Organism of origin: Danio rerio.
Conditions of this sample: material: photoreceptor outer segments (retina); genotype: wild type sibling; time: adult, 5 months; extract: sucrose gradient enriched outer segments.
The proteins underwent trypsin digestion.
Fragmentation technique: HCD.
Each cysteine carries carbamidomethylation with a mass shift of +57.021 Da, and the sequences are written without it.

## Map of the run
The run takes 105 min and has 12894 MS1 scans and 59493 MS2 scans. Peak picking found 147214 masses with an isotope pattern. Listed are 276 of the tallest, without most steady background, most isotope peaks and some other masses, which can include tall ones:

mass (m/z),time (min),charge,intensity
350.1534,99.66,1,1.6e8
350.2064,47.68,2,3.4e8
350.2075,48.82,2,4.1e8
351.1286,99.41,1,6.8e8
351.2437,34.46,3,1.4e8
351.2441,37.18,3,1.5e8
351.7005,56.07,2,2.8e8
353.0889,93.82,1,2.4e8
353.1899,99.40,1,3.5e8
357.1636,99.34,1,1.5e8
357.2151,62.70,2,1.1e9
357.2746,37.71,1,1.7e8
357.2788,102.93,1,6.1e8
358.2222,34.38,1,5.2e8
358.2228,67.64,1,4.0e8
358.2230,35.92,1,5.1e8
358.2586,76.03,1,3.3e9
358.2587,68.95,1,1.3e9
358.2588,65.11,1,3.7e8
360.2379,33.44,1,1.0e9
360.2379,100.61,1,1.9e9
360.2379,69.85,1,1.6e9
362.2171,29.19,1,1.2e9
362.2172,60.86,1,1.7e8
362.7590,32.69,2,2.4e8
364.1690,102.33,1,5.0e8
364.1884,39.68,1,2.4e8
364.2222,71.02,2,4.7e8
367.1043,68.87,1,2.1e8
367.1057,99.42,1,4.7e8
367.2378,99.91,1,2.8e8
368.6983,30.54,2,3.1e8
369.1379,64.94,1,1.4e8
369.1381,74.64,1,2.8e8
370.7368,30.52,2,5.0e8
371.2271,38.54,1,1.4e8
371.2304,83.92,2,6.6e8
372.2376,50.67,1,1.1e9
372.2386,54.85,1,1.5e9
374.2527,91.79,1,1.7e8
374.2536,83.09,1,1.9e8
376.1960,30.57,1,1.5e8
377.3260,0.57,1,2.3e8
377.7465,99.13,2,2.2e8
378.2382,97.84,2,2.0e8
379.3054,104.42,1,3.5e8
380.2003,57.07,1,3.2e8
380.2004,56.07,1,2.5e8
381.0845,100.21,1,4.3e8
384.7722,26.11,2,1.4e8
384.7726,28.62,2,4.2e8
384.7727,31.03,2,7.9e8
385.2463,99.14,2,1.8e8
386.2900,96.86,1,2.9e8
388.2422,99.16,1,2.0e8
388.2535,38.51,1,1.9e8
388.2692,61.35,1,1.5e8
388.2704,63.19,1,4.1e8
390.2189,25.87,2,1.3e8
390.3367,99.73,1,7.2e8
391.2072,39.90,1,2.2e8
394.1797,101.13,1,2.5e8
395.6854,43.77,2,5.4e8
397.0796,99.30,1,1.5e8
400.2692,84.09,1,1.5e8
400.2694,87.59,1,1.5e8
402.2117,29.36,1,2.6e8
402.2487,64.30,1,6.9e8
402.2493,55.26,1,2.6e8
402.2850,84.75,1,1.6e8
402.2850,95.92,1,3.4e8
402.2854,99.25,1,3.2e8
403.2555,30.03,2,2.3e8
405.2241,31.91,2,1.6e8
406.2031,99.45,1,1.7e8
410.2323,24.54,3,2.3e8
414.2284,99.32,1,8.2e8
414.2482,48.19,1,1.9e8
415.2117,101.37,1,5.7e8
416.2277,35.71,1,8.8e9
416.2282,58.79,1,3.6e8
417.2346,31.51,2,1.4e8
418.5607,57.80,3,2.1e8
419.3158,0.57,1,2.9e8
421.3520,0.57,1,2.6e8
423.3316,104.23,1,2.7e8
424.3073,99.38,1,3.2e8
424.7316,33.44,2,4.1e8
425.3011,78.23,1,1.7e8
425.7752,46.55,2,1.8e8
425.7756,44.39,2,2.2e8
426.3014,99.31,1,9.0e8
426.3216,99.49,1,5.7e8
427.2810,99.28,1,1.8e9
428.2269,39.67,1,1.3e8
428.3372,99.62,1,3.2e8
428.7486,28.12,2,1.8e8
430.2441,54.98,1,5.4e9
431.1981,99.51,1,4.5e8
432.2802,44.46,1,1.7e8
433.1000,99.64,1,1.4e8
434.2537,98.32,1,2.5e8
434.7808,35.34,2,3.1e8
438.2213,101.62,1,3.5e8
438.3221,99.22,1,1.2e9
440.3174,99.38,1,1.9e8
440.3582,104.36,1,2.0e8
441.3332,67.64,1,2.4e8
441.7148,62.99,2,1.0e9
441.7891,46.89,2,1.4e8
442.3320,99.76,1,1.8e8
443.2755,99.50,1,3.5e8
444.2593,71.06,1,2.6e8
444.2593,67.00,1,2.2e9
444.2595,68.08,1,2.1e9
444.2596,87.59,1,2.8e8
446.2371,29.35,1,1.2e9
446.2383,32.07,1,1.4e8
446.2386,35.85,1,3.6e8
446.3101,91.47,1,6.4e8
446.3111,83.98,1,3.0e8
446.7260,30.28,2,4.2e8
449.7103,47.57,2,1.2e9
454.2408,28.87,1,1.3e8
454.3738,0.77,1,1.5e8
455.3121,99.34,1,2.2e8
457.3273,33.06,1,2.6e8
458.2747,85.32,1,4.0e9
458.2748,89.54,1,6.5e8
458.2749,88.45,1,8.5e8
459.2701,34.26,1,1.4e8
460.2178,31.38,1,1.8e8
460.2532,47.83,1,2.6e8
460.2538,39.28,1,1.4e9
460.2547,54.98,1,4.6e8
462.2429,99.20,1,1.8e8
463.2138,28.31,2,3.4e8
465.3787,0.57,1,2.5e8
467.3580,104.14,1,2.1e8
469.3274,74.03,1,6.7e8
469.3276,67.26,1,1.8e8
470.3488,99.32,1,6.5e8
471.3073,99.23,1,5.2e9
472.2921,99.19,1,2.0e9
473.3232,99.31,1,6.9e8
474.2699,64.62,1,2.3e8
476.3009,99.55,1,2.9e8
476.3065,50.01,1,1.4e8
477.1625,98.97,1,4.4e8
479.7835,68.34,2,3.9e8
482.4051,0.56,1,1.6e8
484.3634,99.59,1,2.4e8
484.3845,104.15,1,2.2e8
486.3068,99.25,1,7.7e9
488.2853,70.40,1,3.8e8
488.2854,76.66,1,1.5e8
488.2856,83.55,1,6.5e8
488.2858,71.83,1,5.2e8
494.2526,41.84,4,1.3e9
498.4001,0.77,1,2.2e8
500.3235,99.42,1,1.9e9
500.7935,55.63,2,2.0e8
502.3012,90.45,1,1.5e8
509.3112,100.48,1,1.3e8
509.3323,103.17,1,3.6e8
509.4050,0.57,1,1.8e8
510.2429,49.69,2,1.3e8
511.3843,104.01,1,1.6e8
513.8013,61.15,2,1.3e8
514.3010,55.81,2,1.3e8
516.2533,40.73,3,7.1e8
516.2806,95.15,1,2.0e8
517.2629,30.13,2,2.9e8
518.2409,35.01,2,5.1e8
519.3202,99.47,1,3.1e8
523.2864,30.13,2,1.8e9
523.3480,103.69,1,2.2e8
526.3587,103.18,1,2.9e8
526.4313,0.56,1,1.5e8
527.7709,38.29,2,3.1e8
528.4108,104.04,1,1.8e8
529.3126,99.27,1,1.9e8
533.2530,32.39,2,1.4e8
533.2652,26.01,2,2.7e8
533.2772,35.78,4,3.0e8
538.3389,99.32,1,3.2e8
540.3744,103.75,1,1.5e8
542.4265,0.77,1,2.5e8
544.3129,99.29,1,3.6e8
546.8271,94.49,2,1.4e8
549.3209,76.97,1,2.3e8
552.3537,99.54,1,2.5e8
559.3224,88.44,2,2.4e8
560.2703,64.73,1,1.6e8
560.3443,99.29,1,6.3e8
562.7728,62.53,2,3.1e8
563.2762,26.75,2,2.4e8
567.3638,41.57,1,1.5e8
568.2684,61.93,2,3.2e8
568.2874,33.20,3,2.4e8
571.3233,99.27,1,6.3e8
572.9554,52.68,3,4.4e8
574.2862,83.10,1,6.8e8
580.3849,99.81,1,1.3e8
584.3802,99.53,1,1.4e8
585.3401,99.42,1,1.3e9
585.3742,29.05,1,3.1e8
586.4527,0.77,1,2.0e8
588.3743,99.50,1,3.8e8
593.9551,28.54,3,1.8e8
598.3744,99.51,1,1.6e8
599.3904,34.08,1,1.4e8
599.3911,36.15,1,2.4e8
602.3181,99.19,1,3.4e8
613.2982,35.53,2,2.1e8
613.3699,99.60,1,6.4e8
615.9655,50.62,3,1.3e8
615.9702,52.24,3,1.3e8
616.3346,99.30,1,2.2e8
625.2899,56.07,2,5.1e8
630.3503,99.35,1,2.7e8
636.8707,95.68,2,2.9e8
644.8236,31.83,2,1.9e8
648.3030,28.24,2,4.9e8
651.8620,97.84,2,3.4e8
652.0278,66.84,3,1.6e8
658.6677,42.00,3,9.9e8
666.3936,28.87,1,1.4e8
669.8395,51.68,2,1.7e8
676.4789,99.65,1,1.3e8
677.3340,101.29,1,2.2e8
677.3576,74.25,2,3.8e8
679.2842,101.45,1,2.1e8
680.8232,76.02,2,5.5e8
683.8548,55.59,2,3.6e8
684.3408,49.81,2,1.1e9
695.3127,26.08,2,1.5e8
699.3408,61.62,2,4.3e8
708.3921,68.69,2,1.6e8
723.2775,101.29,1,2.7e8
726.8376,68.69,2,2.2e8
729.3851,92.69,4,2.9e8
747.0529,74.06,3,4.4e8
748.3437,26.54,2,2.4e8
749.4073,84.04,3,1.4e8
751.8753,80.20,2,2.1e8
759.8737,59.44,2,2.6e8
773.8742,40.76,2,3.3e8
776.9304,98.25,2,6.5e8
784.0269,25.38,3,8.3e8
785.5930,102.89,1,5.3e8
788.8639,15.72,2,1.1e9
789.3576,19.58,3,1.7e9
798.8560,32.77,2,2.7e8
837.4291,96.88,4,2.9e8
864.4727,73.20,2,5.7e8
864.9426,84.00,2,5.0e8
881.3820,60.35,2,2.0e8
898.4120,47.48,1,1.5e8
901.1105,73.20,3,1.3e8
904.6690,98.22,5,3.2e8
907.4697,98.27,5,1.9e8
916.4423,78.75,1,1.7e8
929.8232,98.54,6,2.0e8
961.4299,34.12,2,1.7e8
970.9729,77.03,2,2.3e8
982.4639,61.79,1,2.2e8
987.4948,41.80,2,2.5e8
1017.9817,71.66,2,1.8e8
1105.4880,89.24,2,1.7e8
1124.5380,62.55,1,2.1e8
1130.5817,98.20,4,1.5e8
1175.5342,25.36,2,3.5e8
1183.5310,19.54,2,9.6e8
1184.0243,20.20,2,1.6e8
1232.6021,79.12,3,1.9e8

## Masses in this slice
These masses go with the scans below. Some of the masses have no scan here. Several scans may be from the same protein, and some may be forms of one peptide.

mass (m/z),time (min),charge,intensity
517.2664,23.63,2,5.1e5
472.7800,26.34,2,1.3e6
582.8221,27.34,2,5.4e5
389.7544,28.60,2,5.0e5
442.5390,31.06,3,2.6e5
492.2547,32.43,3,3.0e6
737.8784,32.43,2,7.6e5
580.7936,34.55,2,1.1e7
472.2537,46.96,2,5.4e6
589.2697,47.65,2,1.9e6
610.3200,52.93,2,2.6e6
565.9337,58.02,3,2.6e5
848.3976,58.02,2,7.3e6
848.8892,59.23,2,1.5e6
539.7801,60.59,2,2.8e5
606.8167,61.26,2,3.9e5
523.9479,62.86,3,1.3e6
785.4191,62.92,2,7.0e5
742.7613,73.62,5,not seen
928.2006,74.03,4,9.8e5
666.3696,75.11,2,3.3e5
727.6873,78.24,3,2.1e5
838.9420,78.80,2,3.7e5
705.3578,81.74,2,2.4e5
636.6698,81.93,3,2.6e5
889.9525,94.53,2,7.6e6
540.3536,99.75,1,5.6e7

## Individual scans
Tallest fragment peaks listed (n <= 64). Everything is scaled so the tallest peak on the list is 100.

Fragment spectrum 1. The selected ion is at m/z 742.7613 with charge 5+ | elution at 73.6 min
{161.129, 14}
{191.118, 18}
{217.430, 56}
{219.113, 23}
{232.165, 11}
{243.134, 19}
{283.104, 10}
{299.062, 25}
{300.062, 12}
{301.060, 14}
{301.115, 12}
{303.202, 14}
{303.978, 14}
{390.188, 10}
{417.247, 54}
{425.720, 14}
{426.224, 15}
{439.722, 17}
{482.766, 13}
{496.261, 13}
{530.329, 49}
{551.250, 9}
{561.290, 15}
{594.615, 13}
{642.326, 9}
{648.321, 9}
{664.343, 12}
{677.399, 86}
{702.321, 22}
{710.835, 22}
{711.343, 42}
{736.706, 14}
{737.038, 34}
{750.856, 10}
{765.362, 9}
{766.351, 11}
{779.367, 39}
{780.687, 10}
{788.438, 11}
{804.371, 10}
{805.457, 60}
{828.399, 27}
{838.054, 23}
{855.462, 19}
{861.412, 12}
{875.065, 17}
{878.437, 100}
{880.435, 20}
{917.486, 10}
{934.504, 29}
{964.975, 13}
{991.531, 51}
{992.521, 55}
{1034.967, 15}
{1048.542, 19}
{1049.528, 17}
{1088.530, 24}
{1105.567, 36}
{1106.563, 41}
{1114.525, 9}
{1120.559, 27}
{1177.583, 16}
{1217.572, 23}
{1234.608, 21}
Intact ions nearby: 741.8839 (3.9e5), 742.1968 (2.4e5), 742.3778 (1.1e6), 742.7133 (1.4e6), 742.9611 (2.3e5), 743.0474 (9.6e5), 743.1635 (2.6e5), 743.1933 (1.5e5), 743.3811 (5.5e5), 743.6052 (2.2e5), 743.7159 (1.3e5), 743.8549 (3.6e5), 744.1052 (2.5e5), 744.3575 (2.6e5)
Call: FKLEPPTGDELPARDFDPGQDTYQHPPADGSALK (0.60)
Peak assignments: 594.615 [y17³⁺]; 642.326 [y12²⁺]; 828.399 [y23³⁺]; 855.462 [y9]; 964.975 [b17²⁺]; 992.521 [y10]; 1114.525 [b10]; 1120.559 [y11]

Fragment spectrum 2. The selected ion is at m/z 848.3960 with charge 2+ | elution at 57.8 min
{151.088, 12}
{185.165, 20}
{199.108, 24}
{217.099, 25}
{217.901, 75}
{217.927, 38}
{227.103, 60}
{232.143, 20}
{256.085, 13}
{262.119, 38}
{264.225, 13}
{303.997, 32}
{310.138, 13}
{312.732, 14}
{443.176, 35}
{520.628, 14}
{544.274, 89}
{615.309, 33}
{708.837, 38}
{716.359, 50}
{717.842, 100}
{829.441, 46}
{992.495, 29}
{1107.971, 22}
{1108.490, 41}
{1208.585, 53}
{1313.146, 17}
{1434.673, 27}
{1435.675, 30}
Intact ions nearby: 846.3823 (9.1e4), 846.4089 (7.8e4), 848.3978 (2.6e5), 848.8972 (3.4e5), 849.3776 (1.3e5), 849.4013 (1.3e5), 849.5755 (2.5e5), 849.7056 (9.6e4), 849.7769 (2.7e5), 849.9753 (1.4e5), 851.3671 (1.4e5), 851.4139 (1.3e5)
Call: FNPETDYLTAPNGEK (0.99)
Peak assignments: 199.108 [int(PE-CO)]; 227.103 [int(PE)]; 262.119 [b2]; 443.176 [int(PETD)]; 544.274 [y5]; 615.309 [y6]; 708.837 [y13-H2O²⁺]; 716.359 [y7]; 717.842 [y13²⁺]; 829.441 [y8]; 992.495 [y9]; 1208.585 [y11]; 1434.673 [y13]; 1435.675 [y13 M+1]

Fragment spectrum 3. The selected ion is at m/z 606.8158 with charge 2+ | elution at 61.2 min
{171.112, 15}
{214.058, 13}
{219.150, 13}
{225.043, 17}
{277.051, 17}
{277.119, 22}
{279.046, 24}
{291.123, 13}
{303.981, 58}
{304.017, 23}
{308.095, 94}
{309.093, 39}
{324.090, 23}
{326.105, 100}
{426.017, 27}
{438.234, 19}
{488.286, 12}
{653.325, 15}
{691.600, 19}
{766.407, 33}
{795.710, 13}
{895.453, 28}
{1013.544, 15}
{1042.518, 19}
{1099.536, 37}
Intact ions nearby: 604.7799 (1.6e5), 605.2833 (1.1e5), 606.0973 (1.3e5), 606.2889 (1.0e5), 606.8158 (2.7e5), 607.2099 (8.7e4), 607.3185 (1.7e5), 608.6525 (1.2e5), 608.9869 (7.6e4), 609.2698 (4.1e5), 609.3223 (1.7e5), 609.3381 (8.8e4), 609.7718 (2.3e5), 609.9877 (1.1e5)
Call: IGFEISQYQK (0.99)
Peak assignments: 171.112 [b2]; 438.234 [y3]; 653.325 [y5]; 766.407 [y6]; 895.453 [y7]; 1042.518 [y8]; 1099.536 [y9]

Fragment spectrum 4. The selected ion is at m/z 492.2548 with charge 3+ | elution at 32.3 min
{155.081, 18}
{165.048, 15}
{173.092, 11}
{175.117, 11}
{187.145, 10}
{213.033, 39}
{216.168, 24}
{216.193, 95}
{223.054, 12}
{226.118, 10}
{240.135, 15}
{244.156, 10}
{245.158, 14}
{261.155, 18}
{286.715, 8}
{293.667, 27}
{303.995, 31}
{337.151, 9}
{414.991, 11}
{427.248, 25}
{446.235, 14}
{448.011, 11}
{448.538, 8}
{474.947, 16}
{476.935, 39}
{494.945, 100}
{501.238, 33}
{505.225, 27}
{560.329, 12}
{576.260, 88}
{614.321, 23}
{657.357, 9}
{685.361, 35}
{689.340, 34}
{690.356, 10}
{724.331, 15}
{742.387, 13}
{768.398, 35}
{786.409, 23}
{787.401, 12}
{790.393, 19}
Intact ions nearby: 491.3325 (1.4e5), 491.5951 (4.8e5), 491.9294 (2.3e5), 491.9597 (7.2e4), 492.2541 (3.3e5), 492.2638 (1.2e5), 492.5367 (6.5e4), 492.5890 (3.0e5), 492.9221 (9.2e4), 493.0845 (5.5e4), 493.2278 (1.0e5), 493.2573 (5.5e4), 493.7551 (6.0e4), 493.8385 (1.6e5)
Call: TGRGEIATLADENK (0.99)
Peak assignments: 261.155 [y2]; 501.238 [b5]; 505.225 [y4]; 576.260 [y5]; 614.321 [b6]; 685.361 [b7]; 689.340 [y6]; 768.398 [b8-H2O]; 786.409 [b8]; 790.393 [y7]

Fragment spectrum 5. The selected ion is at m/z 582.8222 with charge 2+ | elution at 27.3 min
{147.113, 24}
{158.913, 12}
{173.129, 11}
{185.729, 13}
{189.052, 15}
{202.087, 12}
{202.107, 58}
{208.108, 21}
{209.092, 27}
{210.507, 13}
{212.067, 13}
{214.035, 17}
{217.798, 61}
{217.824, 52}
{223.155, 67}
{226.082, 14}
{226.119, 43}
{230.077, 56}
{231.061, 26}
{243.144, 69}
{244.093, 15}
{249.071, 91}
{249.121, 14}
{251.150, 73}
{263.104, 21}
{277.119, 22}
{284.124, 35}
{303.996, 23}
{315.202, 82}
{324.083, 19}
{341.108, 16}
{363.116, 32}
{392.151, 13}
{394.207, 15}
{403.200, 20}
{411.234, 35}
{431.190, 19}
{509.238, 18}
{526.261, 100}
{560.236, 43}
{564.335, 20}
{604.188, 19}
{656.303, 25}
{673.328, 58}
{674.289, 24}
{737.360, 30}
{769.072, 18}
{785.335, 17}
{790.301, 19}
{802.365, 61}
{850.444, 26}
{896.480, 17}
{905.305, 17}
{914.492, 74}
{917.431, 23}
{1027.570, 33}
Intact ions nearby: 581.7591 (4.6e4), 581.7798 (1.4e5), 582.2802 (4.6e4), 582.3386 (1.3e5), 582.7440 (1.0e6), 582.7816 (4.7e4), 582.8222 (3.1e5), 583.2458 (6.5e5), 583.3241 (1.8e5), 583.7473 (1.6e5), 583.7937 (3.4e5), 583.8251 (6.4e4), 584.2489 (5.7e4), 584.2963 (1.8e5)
Call: HLEATGQLPAK (0.99)
Peak assignments: 147.113 [y1]; 223.155 [a2]; 251.150 [b2]; 315.202 [y3]; 737.360 [b7]; 850.444 [b8]; 896.480 [y9-H2O]; 914.492 [y9]; 1027.570 [y10]

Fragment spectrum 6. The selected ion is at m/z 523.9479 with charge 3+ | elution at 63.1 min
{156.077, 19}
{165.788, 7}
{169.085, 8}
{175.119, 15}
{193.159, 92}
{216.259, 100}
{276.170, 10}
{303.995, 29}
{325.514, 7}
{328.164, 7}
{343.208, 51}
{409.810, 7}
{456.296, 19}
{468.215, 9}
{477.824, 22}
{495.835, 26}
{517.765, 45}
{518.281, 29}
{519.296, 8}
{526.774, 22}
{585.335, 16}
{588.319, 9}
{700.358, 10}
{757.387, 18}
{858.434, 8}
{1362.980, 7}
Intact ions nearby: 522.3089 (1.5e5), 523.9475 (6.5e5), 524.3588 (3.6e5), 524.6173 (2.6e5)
Call: FKLEPPTGDELPAR (0.99)
Peak assignments: 175.119 [y1]; 276.170 [b2]; 343.208 [y3]; 456.296 [y4]; 517.765 [y10-H2O²⁺]; 518.281 [parent-NH3³⁺]; 526.774 [y10²⁺]; 585.335 [y5]; 700.358 [y6]; 757.387 [y7]; 858.434 [y8]

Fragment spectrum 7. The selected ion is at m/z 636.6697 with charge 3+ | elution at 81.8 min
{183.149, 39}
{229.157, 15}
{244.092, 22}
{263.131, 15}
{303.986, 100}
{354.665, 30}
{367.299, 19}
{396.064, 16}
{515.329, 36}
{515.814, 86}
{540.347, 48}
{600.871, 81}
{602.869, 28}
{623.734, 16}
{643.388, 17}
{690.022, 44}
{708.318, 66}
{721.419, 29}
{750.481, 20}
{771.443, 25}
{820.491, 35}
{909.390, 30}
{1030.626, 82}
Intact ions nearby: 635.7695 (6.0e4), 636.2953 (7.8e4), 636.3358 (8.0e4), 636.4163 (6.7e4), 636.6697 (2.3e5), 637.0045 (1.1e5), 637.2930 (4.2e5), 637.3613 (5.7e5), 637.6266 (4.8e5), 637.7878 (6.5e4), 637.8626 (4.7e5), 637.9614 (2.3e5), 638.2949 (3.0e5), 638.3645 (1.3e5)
Call: KQGLLPLTFSNPADYDK selected as M+1 (0.90)
Peak assignments: 354.665 [y6²⁺]; 540.347 [b5]; 708.318 [y6]; 750.481 [b7]; 909.390 [y8]

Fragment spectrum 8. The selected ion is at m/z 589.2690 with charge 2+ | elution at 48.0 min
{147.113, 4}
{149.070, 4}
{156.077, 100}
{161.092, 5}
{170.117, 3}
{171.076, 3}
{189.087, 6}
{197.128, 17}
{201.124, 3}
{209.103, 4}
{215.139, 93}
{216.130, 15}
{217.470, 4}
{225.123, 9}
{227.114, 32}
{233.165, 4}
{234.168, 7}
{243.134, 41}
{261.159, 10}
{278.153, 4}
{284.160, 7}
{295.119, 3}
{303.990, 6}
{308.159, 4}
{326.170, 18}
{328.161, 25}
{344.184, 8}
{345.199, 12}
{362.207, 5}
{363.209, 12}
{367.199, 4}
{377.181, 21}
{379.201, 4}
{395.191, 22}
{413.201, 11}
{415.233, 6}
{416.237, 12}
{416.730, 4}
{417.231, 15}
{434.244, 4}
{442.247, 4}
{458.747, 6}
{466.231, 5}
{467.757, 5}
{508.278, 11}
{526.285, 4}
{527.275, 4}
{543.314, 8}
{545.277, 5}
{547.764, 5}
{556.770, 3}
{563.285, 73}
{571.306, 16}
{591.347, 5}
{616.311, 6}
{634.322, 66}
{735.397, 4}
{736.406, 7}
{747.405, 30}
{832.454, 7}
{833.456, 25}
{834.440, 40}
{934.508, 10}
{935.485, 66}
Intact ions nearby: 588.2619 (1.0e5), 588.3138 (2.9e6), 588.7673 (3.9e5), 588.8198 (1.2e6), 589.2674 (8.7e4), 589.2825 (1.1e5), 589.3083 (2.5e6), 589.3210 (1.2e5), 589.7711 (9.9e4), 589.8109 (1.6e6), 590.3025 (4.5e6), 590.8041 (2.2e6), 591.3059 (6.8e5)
Call: no reliable match
Several fragments fit a peptide of similar m/z: EITSLAPSTMK [z=2] - 147.113 [y1]; 243.134 [b2]; 278.153 [y2]; 344.184 [b3]; 379.201 [y3]; 466.231 [y4]; 563.285 [y5]; 634.322 [y6]; 747.405 [y7]; 834.440 [y8]; 935.485 [y9]

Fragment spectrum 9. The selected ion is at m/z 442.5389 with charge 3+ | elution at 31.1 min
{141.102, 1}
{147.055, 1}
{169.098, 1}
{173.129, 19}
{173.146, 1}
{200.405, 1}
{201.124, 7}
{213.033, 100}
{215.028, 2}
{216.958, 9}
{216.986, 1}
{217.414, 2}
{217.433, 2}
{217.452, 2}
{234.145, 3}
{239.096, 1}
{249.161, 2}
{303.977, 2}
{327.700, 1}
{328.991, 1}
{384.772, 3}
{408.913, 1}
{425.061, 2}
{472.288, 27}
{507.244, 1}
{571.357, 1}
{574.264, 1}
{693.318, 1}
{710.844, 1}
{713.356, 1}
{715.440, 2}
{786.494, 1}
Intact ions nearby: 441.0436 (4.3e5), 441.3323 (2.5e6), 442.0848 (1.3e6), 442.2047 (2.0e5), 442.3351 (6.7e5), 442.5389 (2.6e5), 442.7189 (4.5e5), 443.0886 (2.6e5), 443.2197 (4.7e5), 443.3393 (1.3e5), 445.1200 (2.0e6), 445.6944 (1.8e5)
Call: IYAM(+15.99)HWGTDSK selected as M+1 (0.65)
Peak assignments: 234.145 [y2]; 249.161 [a2]; 507.244 [y5]; 693.318 [y6]

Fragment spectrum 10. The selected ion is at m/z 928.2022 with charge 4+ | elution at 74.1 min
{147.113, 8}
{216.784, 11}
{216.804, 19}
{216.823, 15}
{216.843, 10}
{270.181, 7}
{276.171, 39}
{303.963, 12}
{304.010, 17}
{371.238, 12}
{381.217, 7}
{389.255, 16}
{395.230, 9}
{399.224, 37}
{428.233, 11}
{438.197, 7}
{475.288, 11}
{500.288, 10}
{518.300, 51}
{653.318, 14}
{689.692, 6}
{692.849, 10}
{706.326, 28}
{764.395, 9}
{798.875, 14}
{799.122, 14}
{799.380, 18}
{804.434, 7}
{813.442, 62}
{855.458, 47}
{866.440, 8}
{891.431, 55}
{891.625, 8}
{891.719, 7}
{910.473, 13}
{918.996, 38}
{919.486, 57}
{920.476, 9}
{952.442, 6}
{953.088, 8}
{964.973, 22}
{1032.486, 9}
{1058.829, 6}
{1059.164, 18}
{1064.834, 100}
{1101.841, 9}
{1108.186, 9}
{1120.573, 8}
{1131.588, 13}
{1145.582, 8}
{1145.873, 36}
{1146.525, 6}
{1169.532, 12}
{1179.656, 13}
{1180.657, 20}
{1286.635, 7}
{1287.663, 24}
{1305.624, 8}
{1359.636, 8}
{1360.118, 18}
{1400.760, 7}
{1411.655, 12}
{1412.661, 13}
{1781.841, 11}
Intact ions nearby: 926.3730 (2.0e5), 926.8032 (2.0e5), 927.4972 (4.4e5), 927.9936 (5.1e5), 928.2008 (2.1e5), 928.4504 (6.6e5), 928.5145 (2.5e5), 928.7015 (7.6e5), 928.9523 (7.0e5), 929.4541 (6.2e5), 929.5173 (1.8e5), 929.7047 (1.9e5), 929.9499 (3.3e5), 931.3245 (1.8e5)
Call: FKLEPPTGDELPARDFDPGQDTYQHPPADGSALK (0.90)
Peak assignments: 147.113 [y1]; 276.171 [b2]; 371.238 [b3-H2O]; 389.255 [b3]; 428.233 [y9²⁺]; 438.197 [int(PPADG)]; 475.288 [y5]; 500.288 [b4-H2O]; 518.300 [b4]; 692.849 [y13²⁺]; 813.442 [b7]; 855.458 [y9]; 891.431 [y17²⁺]; 952.442 [b25³⁺]; 964.973 [b17²⁺]; 1032.486 [y29³⁺]; 1064.834 [y30³⁺]; 1120.573 [y11]; 1359.636 [b24²⁺]; 1411.655 [y26-H2O²⁺]; 1781.841 [y17]

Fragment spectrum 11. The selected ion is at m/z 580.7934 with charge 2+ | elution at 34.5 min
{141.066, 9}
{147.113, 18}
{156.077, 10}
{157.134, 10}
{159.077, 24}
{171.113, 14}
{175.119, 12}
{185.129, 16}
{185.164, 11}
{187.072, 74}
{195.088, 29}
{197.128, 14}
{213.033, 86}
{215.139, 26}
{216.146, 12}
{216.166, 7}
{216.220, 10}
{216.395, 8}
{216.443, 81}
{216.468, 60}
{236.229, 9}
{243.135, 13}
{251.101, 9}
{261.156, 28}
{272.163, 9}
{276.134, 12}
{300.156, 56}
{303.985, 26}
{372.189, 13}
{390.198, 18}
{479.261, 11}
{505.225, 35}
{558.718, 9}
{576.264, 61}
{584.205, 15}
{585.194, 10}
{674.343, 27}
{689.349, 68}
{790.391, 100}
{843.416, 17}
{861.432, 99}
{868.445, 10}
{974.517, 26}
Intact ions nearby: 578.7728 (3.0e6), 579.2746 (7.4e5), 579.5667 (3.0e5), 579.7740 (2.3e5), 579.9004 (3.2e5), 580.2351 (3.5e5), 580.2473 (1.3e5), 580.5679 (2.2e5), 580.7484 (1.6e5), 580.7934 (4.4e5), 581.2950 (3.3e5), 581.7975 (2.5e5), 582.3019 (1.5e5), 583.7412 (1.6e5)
Against scan 4, this peptide measures about 314.17 Da lighter. The peaks in common include scan 4's y2, y4, y5, y6 and y7. Moved by the same mass: scan 4's b5 to 187.072 (b2 here), b6 to 300.156 (b3 here).
Call: GEIATLADENK (0.99)
Peak assignments: 147.113 [y1]; 157.134 [int(IA-CO)]; 159.077 [a2]; 185.129 [int(IA)]; 187.072 [b2]; 197.128 [int(TL-H2O)]; 215.139 [int(TL)]; 243.135 [int(EI)]; 261.156 [y2]; 272.163 [a3]; 300.156 [b3]; 372.189 [y3-H2O]; 390.198 [y3]; 505.225 [y4]; 576.264 [y5]; 689.349 [y6]; 790.391 [y7]; 843.416 [y8-H2O]; 861.432 [y8]; 974.517 [y9]

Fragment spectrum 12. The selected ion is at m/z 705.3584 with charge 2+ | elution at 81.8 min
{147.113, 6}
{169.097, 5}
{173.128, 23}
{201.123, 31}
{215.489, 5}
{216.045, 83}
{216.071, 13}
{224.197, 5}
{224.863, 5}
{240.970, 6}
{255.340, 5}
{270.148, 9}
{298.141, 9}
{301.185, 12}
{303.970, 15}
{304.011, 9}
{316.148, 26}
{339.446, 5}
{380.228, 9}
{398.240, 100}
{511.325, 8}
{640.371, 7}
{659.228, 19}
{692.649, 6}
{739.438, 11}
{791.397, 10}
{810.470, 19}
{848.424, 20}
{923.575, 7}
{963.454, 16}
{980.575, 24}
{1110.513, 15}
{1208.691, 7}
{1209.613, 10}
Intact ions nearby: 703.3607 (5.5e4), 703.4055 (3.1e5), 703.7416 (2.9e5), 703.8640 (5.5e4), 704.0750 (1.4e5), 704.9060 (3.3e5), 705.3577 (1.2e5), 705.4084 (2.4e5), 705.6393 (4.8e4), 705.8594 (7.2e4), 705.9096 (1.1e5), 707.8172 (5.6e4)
Call: SIVFDGPFGESVR (0.90)
Peak assignments: 173.128 [a2]; 201.123 [b2]; 791.397 [y7]; 848.424 [y8]; 963.454 [y9]; 1110.513 [y10]; 1209.613 [y11]
Likely co-fragmented peptide: LSDLGLAVELPPGK [z=2] - 147.113 [y1]; 301.185 [y3]; 316.148 [b3]; 398.240 [y4]; 511.325 [y5]; 739.438 [y7]; 810.470 [y8]; 980.575 [y10]; 1208.691 [y12]

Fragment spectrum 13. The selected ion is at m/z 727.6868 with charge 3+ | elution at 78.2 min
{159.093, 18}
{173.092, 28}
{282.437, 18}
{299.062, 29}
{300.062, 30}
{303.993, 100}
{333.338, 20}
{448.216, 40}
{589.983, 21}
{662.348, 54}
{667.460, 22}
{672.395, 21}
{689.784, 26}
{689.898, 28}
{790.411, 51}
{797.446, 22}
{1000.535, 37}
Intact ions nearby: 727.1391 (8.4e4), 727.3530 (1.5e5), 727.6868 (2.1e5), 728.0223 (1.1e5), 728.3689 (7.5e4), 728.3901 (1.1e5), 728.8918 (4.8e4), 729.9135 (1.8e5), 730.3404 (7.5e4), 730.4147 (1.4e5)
Call: EAGYNM(+15.99)IHFTPLQTLGESR selected as M+1 (0.60)
Peak assignments: 173.092 [a2]; 448.216 [y4]; 662.348 [y6]; 790.411 [y7]; 1000.535 [y9]

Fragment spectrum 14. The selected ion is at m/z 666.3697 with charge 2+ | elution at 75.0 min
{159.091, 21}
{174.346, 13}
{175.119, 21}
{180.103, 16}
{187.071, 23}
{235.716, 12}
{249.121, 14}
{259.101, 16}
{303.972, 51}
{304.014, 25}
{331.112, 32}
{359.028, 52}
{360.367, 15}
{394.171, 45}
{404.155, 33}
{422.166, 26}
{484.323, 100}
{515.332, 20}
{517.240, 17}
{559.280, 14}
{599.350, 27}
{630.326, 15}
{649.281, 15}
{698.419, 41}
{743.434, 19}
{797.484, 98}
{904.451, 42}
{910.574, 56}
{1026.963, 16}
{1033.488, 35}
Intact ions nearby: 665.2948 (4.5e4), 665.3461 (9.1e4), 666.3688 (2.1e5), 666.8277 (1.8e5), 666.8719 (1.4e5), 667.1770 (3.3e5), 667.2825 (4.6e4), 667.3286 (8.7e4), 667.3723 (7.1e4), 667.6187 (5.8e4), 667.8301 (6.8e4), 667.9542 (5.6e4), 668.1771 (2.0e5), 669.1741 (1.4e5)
Call: SGGGYIVVDPVLR (0.99)
Peak assignments: 175.119 [y1]; 259.101 [b4]; 394.171 [a5]; 404.155 [b5-H2O]; 422.166 [b5]; 484.323 [y4]; 517.240 [b6-H2O]; 599.350 [y5]; 698.419 [y6]; 797.484 [y7]; 910.574 [y8]

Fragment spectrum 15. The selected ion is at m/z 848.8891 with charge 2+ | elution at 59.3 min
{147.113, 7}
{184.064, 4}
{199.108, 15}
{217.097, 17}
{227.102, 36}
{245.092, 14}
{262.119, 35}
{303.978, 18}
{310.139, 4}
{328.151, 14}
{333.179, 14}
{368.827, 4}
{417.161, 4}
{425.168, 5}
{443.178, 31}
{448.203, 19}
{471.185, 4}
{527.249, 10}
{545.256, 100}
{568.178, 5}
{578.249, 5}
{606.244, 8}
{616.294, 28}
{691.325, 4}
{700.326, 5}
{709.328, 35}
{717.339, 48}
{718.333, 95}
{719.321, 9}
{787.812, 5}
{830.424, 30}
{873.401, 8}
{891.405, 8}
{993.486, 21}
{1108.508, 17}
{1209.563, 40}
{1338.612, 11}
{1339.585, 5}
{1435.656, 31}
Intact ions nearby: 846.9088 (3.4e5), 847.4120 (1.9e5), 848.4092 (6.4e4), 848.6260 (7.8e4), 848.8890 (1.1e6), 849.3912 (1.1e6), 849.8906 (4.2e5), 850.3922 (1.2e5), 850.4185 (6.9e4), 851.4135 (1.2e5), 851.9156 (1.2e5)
Relative to scan 2, the neutral mass is about 0.99 Da heavier. The peaks in common include scan 2's b2. Moved by the same mass: that scan's y5 to 545.256, y6 to 616.294, y7 to 717.339, y8 to 830.424, y9 to 993.486.
Call: FNPETDYLTAPN(+0.98)GEK (0.99)
Peak assignments: 147.113 [y1]; 199.108 [int(PE-CO)]; 227.102 [int(PE)]; 245.092 [b2-NH3]; 262.119 [b2]; 310.139 [int(PET-H2O)]; 328.151 [int(PET)]; 333.179 [y3]; 443.178 [int(PETD)]; 448.203 [y4]; 471.185 [b4-NH3]; 527.249 [y5-H2O]; 545.256 [y5]; 606.244 [int(PETDY)]; 616.294 [y6]; 709.328 [y13-H2O²⁺]; 717.339 [y7]; 718.333 [y13²⁺]; 719.321 [int(PETDYL)]; 830.424 [y8]; 993.486 [y9]; 1108.508 [y10]; 1209.563 [y11]; 1338.612 [y12]; 1435.656 [y13]

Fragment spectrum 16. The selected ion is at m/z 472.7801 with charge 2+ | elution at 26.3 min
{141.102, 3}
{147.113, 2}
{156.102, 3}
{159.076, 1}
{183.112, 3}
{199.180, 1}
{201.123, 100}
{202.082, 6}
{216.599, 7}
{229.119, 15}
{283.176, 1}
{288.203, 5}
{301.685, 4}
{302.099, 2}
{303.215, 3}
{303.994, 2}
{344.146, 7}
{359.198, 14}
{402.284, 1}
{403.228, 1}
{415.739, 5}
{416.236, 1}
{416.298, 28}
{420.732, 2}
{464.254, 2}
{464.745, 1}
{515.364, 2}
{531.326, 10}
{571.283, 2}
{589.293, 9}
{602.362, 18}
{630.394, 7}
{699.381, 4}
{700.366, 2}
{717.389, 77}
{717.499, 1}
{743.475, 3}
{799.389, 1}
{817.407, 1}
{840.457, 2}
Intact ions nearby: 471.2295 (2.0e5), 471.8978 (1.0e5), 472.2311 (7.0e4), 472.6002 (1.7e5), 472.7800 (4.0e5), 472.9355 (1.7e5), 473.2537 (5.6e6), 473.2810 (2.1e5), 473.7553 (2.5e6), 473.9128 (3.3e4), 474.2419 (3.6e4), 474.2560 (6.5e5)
Call: SNIDIVRK (0.90)
Peak assignments: 147.113 [y1]; 202.082 [b2]; 303.215 [y2]; 402.284 [y3]; 515.364 [y4]; 630.394 [y5]; 743.475 [y6]
Likely co-fragmented peptide: DIDADIRK [z=2] - 229.119 [b2]; 344.146 [b3]; 416.298 [y3]; 531.326 [y4]; 602.362 [y5]; 717.389 [y6]; 799.389 [b7]

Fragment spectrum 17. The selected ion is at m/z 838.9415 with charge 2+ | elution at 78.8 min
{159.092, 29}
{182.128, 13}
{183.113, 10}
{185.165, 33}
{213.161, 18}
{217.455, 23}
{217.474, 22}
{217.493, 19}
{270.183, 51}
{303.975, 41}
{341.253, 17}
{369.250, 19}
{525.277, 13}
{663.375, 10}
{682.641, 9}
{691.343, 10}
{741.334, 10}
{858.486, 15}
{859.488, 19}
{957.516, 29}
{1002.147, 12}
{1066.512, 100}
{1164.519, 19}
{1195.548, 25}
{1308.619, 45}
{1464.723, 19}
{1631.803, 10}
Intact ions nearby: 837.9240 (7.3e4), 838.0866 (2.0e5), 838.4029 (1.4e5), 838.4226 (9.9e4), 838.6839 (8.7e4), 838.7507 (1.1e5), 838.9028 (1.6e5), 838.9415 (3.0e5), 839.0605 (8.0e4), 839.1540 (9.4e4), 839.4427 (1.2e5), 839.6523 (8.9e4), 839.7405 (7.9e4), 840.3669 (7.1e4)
Call: VIGVLEPLDSENYTK (0.99)
Peak assignments: 185.165 [a2]; 213.161 [b2]; 270.183 [b3]; 341.253 [a4]; 369.250 [b4]; 525.277 [y4]; 741.334 [y6]; 1066.512 [y9]; 1195.548 [y10]; 1308.619 [y11]; 1464.723 [y13]

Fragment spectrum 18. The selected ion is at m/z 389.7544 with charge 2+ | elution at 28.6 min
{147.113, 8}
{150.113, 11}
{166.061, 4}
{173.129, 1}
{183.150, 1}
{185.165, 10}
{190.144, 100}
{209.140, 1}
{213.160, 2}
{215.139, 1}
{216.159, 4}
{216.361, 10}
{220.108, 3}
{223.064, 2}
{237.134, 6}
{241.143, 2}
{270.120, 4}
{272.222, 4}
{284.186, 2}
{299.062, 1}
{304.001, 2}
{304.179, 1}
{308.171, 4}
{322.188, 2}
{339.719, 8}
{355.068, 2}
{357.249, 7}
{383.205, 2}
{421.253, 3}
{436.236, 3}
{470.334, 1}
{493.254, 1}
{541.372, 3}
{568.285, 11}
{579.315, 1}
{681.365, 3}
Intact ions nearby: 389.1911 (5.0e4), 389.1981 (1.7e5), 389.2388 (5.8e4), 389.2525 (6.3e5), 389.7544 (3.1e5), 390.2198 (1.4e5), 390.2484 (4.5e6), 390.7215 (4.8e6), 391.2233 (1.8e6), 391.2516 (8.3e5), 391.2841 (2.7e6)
Call: VHAIPLK selected as M+1 (0.98)
Peak assignments: 147.113 [y1]; 209.140 [a2]; 237.134 [b2]; 308.171 [b3]; 339.719 [y6²⁺]; 357.249 [y3]; 421.253 [b4]; 470.334 [y4]; 541.372 [y5]

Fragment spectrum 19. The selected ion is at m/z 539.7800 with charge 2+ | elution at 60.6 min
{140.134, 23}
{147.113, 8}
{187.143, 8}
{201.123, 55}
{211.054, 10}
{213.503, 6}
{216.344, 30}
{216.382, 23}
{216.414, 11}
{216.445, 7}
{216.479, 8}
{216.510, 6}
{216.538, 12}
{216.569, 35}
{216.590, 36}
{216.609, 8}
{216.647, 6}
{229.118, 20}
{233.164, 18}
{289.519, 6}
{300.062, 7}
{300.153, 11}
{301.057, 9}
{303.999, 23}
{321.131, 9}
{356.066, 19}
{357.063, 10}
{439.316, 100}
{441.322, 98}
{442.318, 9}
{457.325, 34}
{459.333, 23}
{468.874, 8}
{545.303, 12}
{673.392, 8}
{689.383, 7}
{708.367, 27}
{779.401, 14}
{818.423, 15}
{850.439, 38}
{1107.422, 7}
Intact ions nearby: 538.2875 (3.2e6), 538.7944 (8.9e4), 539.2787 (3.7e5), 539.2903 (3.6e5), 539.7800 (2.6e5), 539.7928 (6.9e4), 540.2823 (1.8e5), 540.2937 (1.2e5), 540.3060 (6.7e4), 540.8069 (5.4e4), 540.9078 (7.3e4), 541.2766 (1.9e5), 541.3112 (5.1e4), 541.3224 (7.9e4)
Call: DIAAYIEQR (0.98)
Peak assignments: 201.123 [a2]; 229.118 [b2]; 300.153 [b3]; 545.303 [y4]; 708.367 [y5]; 779.401 [y6]; 850.439 [y7]

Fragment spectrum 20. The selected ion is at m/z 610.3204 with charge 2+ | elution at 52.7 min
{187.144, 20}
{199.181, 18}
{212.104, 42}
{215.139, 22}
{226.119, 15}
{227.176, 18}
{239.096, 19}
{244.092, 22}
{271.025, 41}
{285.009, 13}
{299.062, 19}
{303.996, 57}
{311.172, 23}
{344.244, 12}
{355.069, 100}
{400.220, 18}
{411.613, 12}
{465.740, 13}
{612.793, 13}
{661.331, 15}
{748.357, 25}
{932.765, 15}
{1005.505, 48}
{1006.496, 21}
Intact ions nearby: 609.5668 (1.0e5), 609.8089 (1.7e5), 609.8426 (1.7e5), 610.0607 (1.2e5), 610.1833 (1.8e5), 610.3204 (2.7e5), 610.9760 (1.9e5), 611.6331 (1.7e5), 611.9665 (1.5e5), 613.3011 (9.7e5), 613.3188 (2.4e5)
Call: LTGSLSGWSSPK (0.80)
Peak assignments: 187.144 [a2]; 215.139 [b2]; 400.220 [y4-H2O]; 465.740 [y9-H2O²⁺]; 661.331 [y6]; 748.357 [y7]; 1005.505 [y10]

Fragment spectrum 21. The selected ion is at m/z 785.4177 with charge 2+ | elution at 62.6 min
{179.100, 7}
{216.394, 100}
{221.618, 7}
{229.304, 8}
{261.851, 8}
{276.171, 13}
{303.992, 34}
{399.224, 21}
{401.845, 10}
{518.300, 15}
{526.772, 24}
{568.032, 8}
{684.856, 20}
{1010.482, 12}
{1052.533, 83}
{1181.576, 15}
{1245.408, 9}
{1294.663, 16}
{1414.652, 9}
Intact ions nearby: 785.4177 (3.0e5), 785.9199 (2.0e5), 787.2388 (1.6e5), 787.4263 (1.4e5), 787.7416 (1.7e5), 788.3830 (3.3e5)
Call: FKLEPPTGDELPAR (0.60)
Peak assignments: 276.171 [b2]; 518.300 [b4]; 526.772 [y10²⁺]; 1052.533 [y10]; 1181.576 [y11]; 1294.663 [y12]

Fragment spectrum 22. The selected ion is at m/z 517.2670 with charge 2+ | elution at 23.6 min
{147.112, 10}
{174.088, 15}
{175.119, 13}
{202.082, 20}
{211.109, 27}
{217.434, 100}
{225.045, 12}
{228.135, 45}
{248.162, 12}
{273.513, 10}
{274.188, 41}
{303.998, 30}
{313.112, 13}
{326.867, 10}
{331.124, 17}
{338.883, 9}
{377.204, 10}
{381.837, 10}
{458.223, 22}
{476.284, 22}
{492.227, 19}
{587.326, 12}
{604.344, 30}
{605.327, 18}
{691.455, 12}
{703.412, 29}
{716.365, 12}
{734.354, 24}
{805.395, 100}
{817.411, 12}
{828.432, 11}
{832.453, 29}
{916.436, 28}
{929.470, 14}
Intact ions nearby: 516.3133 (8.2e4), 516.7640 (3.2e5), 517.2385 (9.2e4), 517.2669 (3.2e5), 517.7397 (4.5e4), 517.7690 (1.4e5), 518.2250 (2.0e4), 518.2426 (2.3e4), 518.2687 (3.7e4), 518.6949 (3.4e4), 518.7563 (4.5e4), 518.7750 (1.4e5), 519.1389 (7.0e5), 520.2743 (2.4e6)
Call: NSEVQSTLR (0.99)
Peak assignments: 174.088 [a2]; 175.119 [y1]; 202.082 [b2]; 313.112 [b3-H2O]; 331.124 [b3]; 476.284 [y4]; 604.344 [y5]; 703.412 [y6]; 832.453 [y7]

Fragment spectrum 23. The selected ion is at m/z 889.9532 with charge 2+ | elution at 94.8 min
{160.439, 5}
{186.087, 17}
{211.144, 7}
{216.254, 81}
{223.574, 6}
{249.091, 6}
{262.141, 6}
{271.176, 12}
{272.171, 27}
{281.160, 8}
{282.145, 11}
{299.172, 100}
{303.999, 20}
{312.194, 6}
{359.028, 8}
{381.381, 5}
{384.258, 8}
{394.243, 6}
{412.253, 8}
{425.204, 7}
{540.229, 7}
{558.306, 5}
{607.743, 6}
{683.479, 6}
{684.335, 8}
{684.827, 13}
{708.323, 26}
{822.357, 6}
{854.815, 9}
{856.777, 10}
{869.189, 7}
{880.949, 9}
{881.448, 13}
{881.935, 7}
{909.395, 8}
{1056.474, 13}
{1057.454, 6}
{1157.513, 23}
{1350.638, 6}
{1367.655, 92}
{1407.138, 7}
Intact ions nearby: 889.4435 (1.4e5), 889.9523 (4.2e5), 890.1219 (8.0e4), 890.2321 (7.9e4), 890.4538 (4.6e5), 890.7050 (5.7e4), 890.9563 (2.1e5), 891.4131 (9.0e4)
Call: QGLLPLTFSNPADYDK (0.99)
Peak assignments: 186.087 [b2]; 211.144 [int(LP)]; 262.141 [y2]; 271.176 [a3]; 281.160 [b3-H2O]; 282.145 [b3-NH3]; 299.172 [b3]; 312.194 [int(PLT)]; 394.243 [b4-H2O]; 412.253 [b4]; 425.204 [y3]; 540.229 [y4]; 684.335 [y12²⁺]; 708.323 [y6]; 822.357 [y7]; 880.949 [parent-H2O²⁺]; 881.448 [parent-NH3²⁺]; 909.395 [y8]; 1056.474 [y9]; 1157.513 [y10]; 1350.638 [y12-NH3]; 1367.655 [y12]

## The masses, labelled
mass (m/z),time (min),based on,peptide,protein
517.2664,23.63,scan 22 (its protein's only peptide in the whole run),NSEVQSTLR,osbp (rests on one peptide)
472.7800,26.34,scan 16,SNIDIVRK,aco2
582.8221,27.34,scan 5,HLEATGQLPAK,gfm1
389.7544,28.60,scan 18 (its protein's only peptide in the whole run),VHAIPLK selected as M+1,gnb3a (rests on one peptide)
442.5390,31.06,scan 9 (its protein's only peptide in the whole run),IYAM(+15.99)HWGTDSK selected as M+1 (uncertain),"gnb3a, if the peptide is right (rests on one peptide)"
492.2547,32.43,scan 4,TGRGEIATLADENK,aco2
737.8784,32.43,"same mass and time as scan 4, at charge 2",TGRGEIATLADENK,aco2
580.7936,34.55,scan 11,GEIATLADENK,aco2
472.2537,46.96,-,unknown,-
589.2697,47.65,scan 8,unknown,-
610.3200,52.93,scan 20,LTGSLSGWSSPK (uncertain),"aco2, if the peptide is right"
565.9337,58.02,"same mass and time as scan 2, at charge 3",FNPETDYLTAPNGEK,aco2
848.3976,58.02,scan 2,FNPETDYLTAPNGEK,aco2
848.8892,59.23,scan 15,FNPETDYLTAPN(+0.98)GEK,aco2
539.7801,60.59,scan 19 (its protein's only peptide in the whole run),DIAAYIEQR,gpt2 (rests on one peptide)
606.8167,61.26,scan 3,IGFEISQYQK,arhgef9a
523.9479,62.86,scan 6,FKLEPPTGDELPAR,aco2
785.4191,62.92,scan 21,FKLEPPTGDELPAR (uncertain),"aco2, if the peptide is right"
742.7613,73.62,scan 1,FKLEPPTGDELPARDFDPGQDTYQHPPADGSALK (uncertain),"aco2, if the peptide is right"
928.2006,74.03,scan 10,FKLEPPTGDELPARDFDPGQDTYQHPPADGSALK,aco2
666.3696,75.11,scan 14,SGGGYIVVDPVLR,agla
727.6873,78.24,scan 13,EAGYNM(+15.99)IHFTPLQTLGESR selected as M+1 (uncertain),"agla, if the peptide is right"
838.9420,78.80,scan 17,VIGVLEPLDSENYTK,gfm1
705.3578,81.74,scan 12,SIVFDGPFGESVR,gfm1
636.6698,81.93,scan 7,KQGLLPLTFSNPADYDK selected as M+1,aco2
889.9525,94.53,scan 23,QGLLPLTFSNPADYDK,aco2
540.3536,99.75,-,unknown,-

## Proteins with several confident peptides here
- Scans 2, 4, 6, 7, 10, 11, 15, 16 and 23: 8 peptides of Aconitate hydratase, mitochondrial (aco2, Q6PEI6). These scans cover residues 52-59, 312-325, 509-557 and 703-719 of its 782 residues. Scans 1, 20 and 21 may belong here too.
- Scans 5, 12 and 17: 3 peptides of Elongation factor G, mitochondrial (gfm1, Q08BB1). These scans cover residues 217-229, 546-560 and 729-739 of its 745 residues.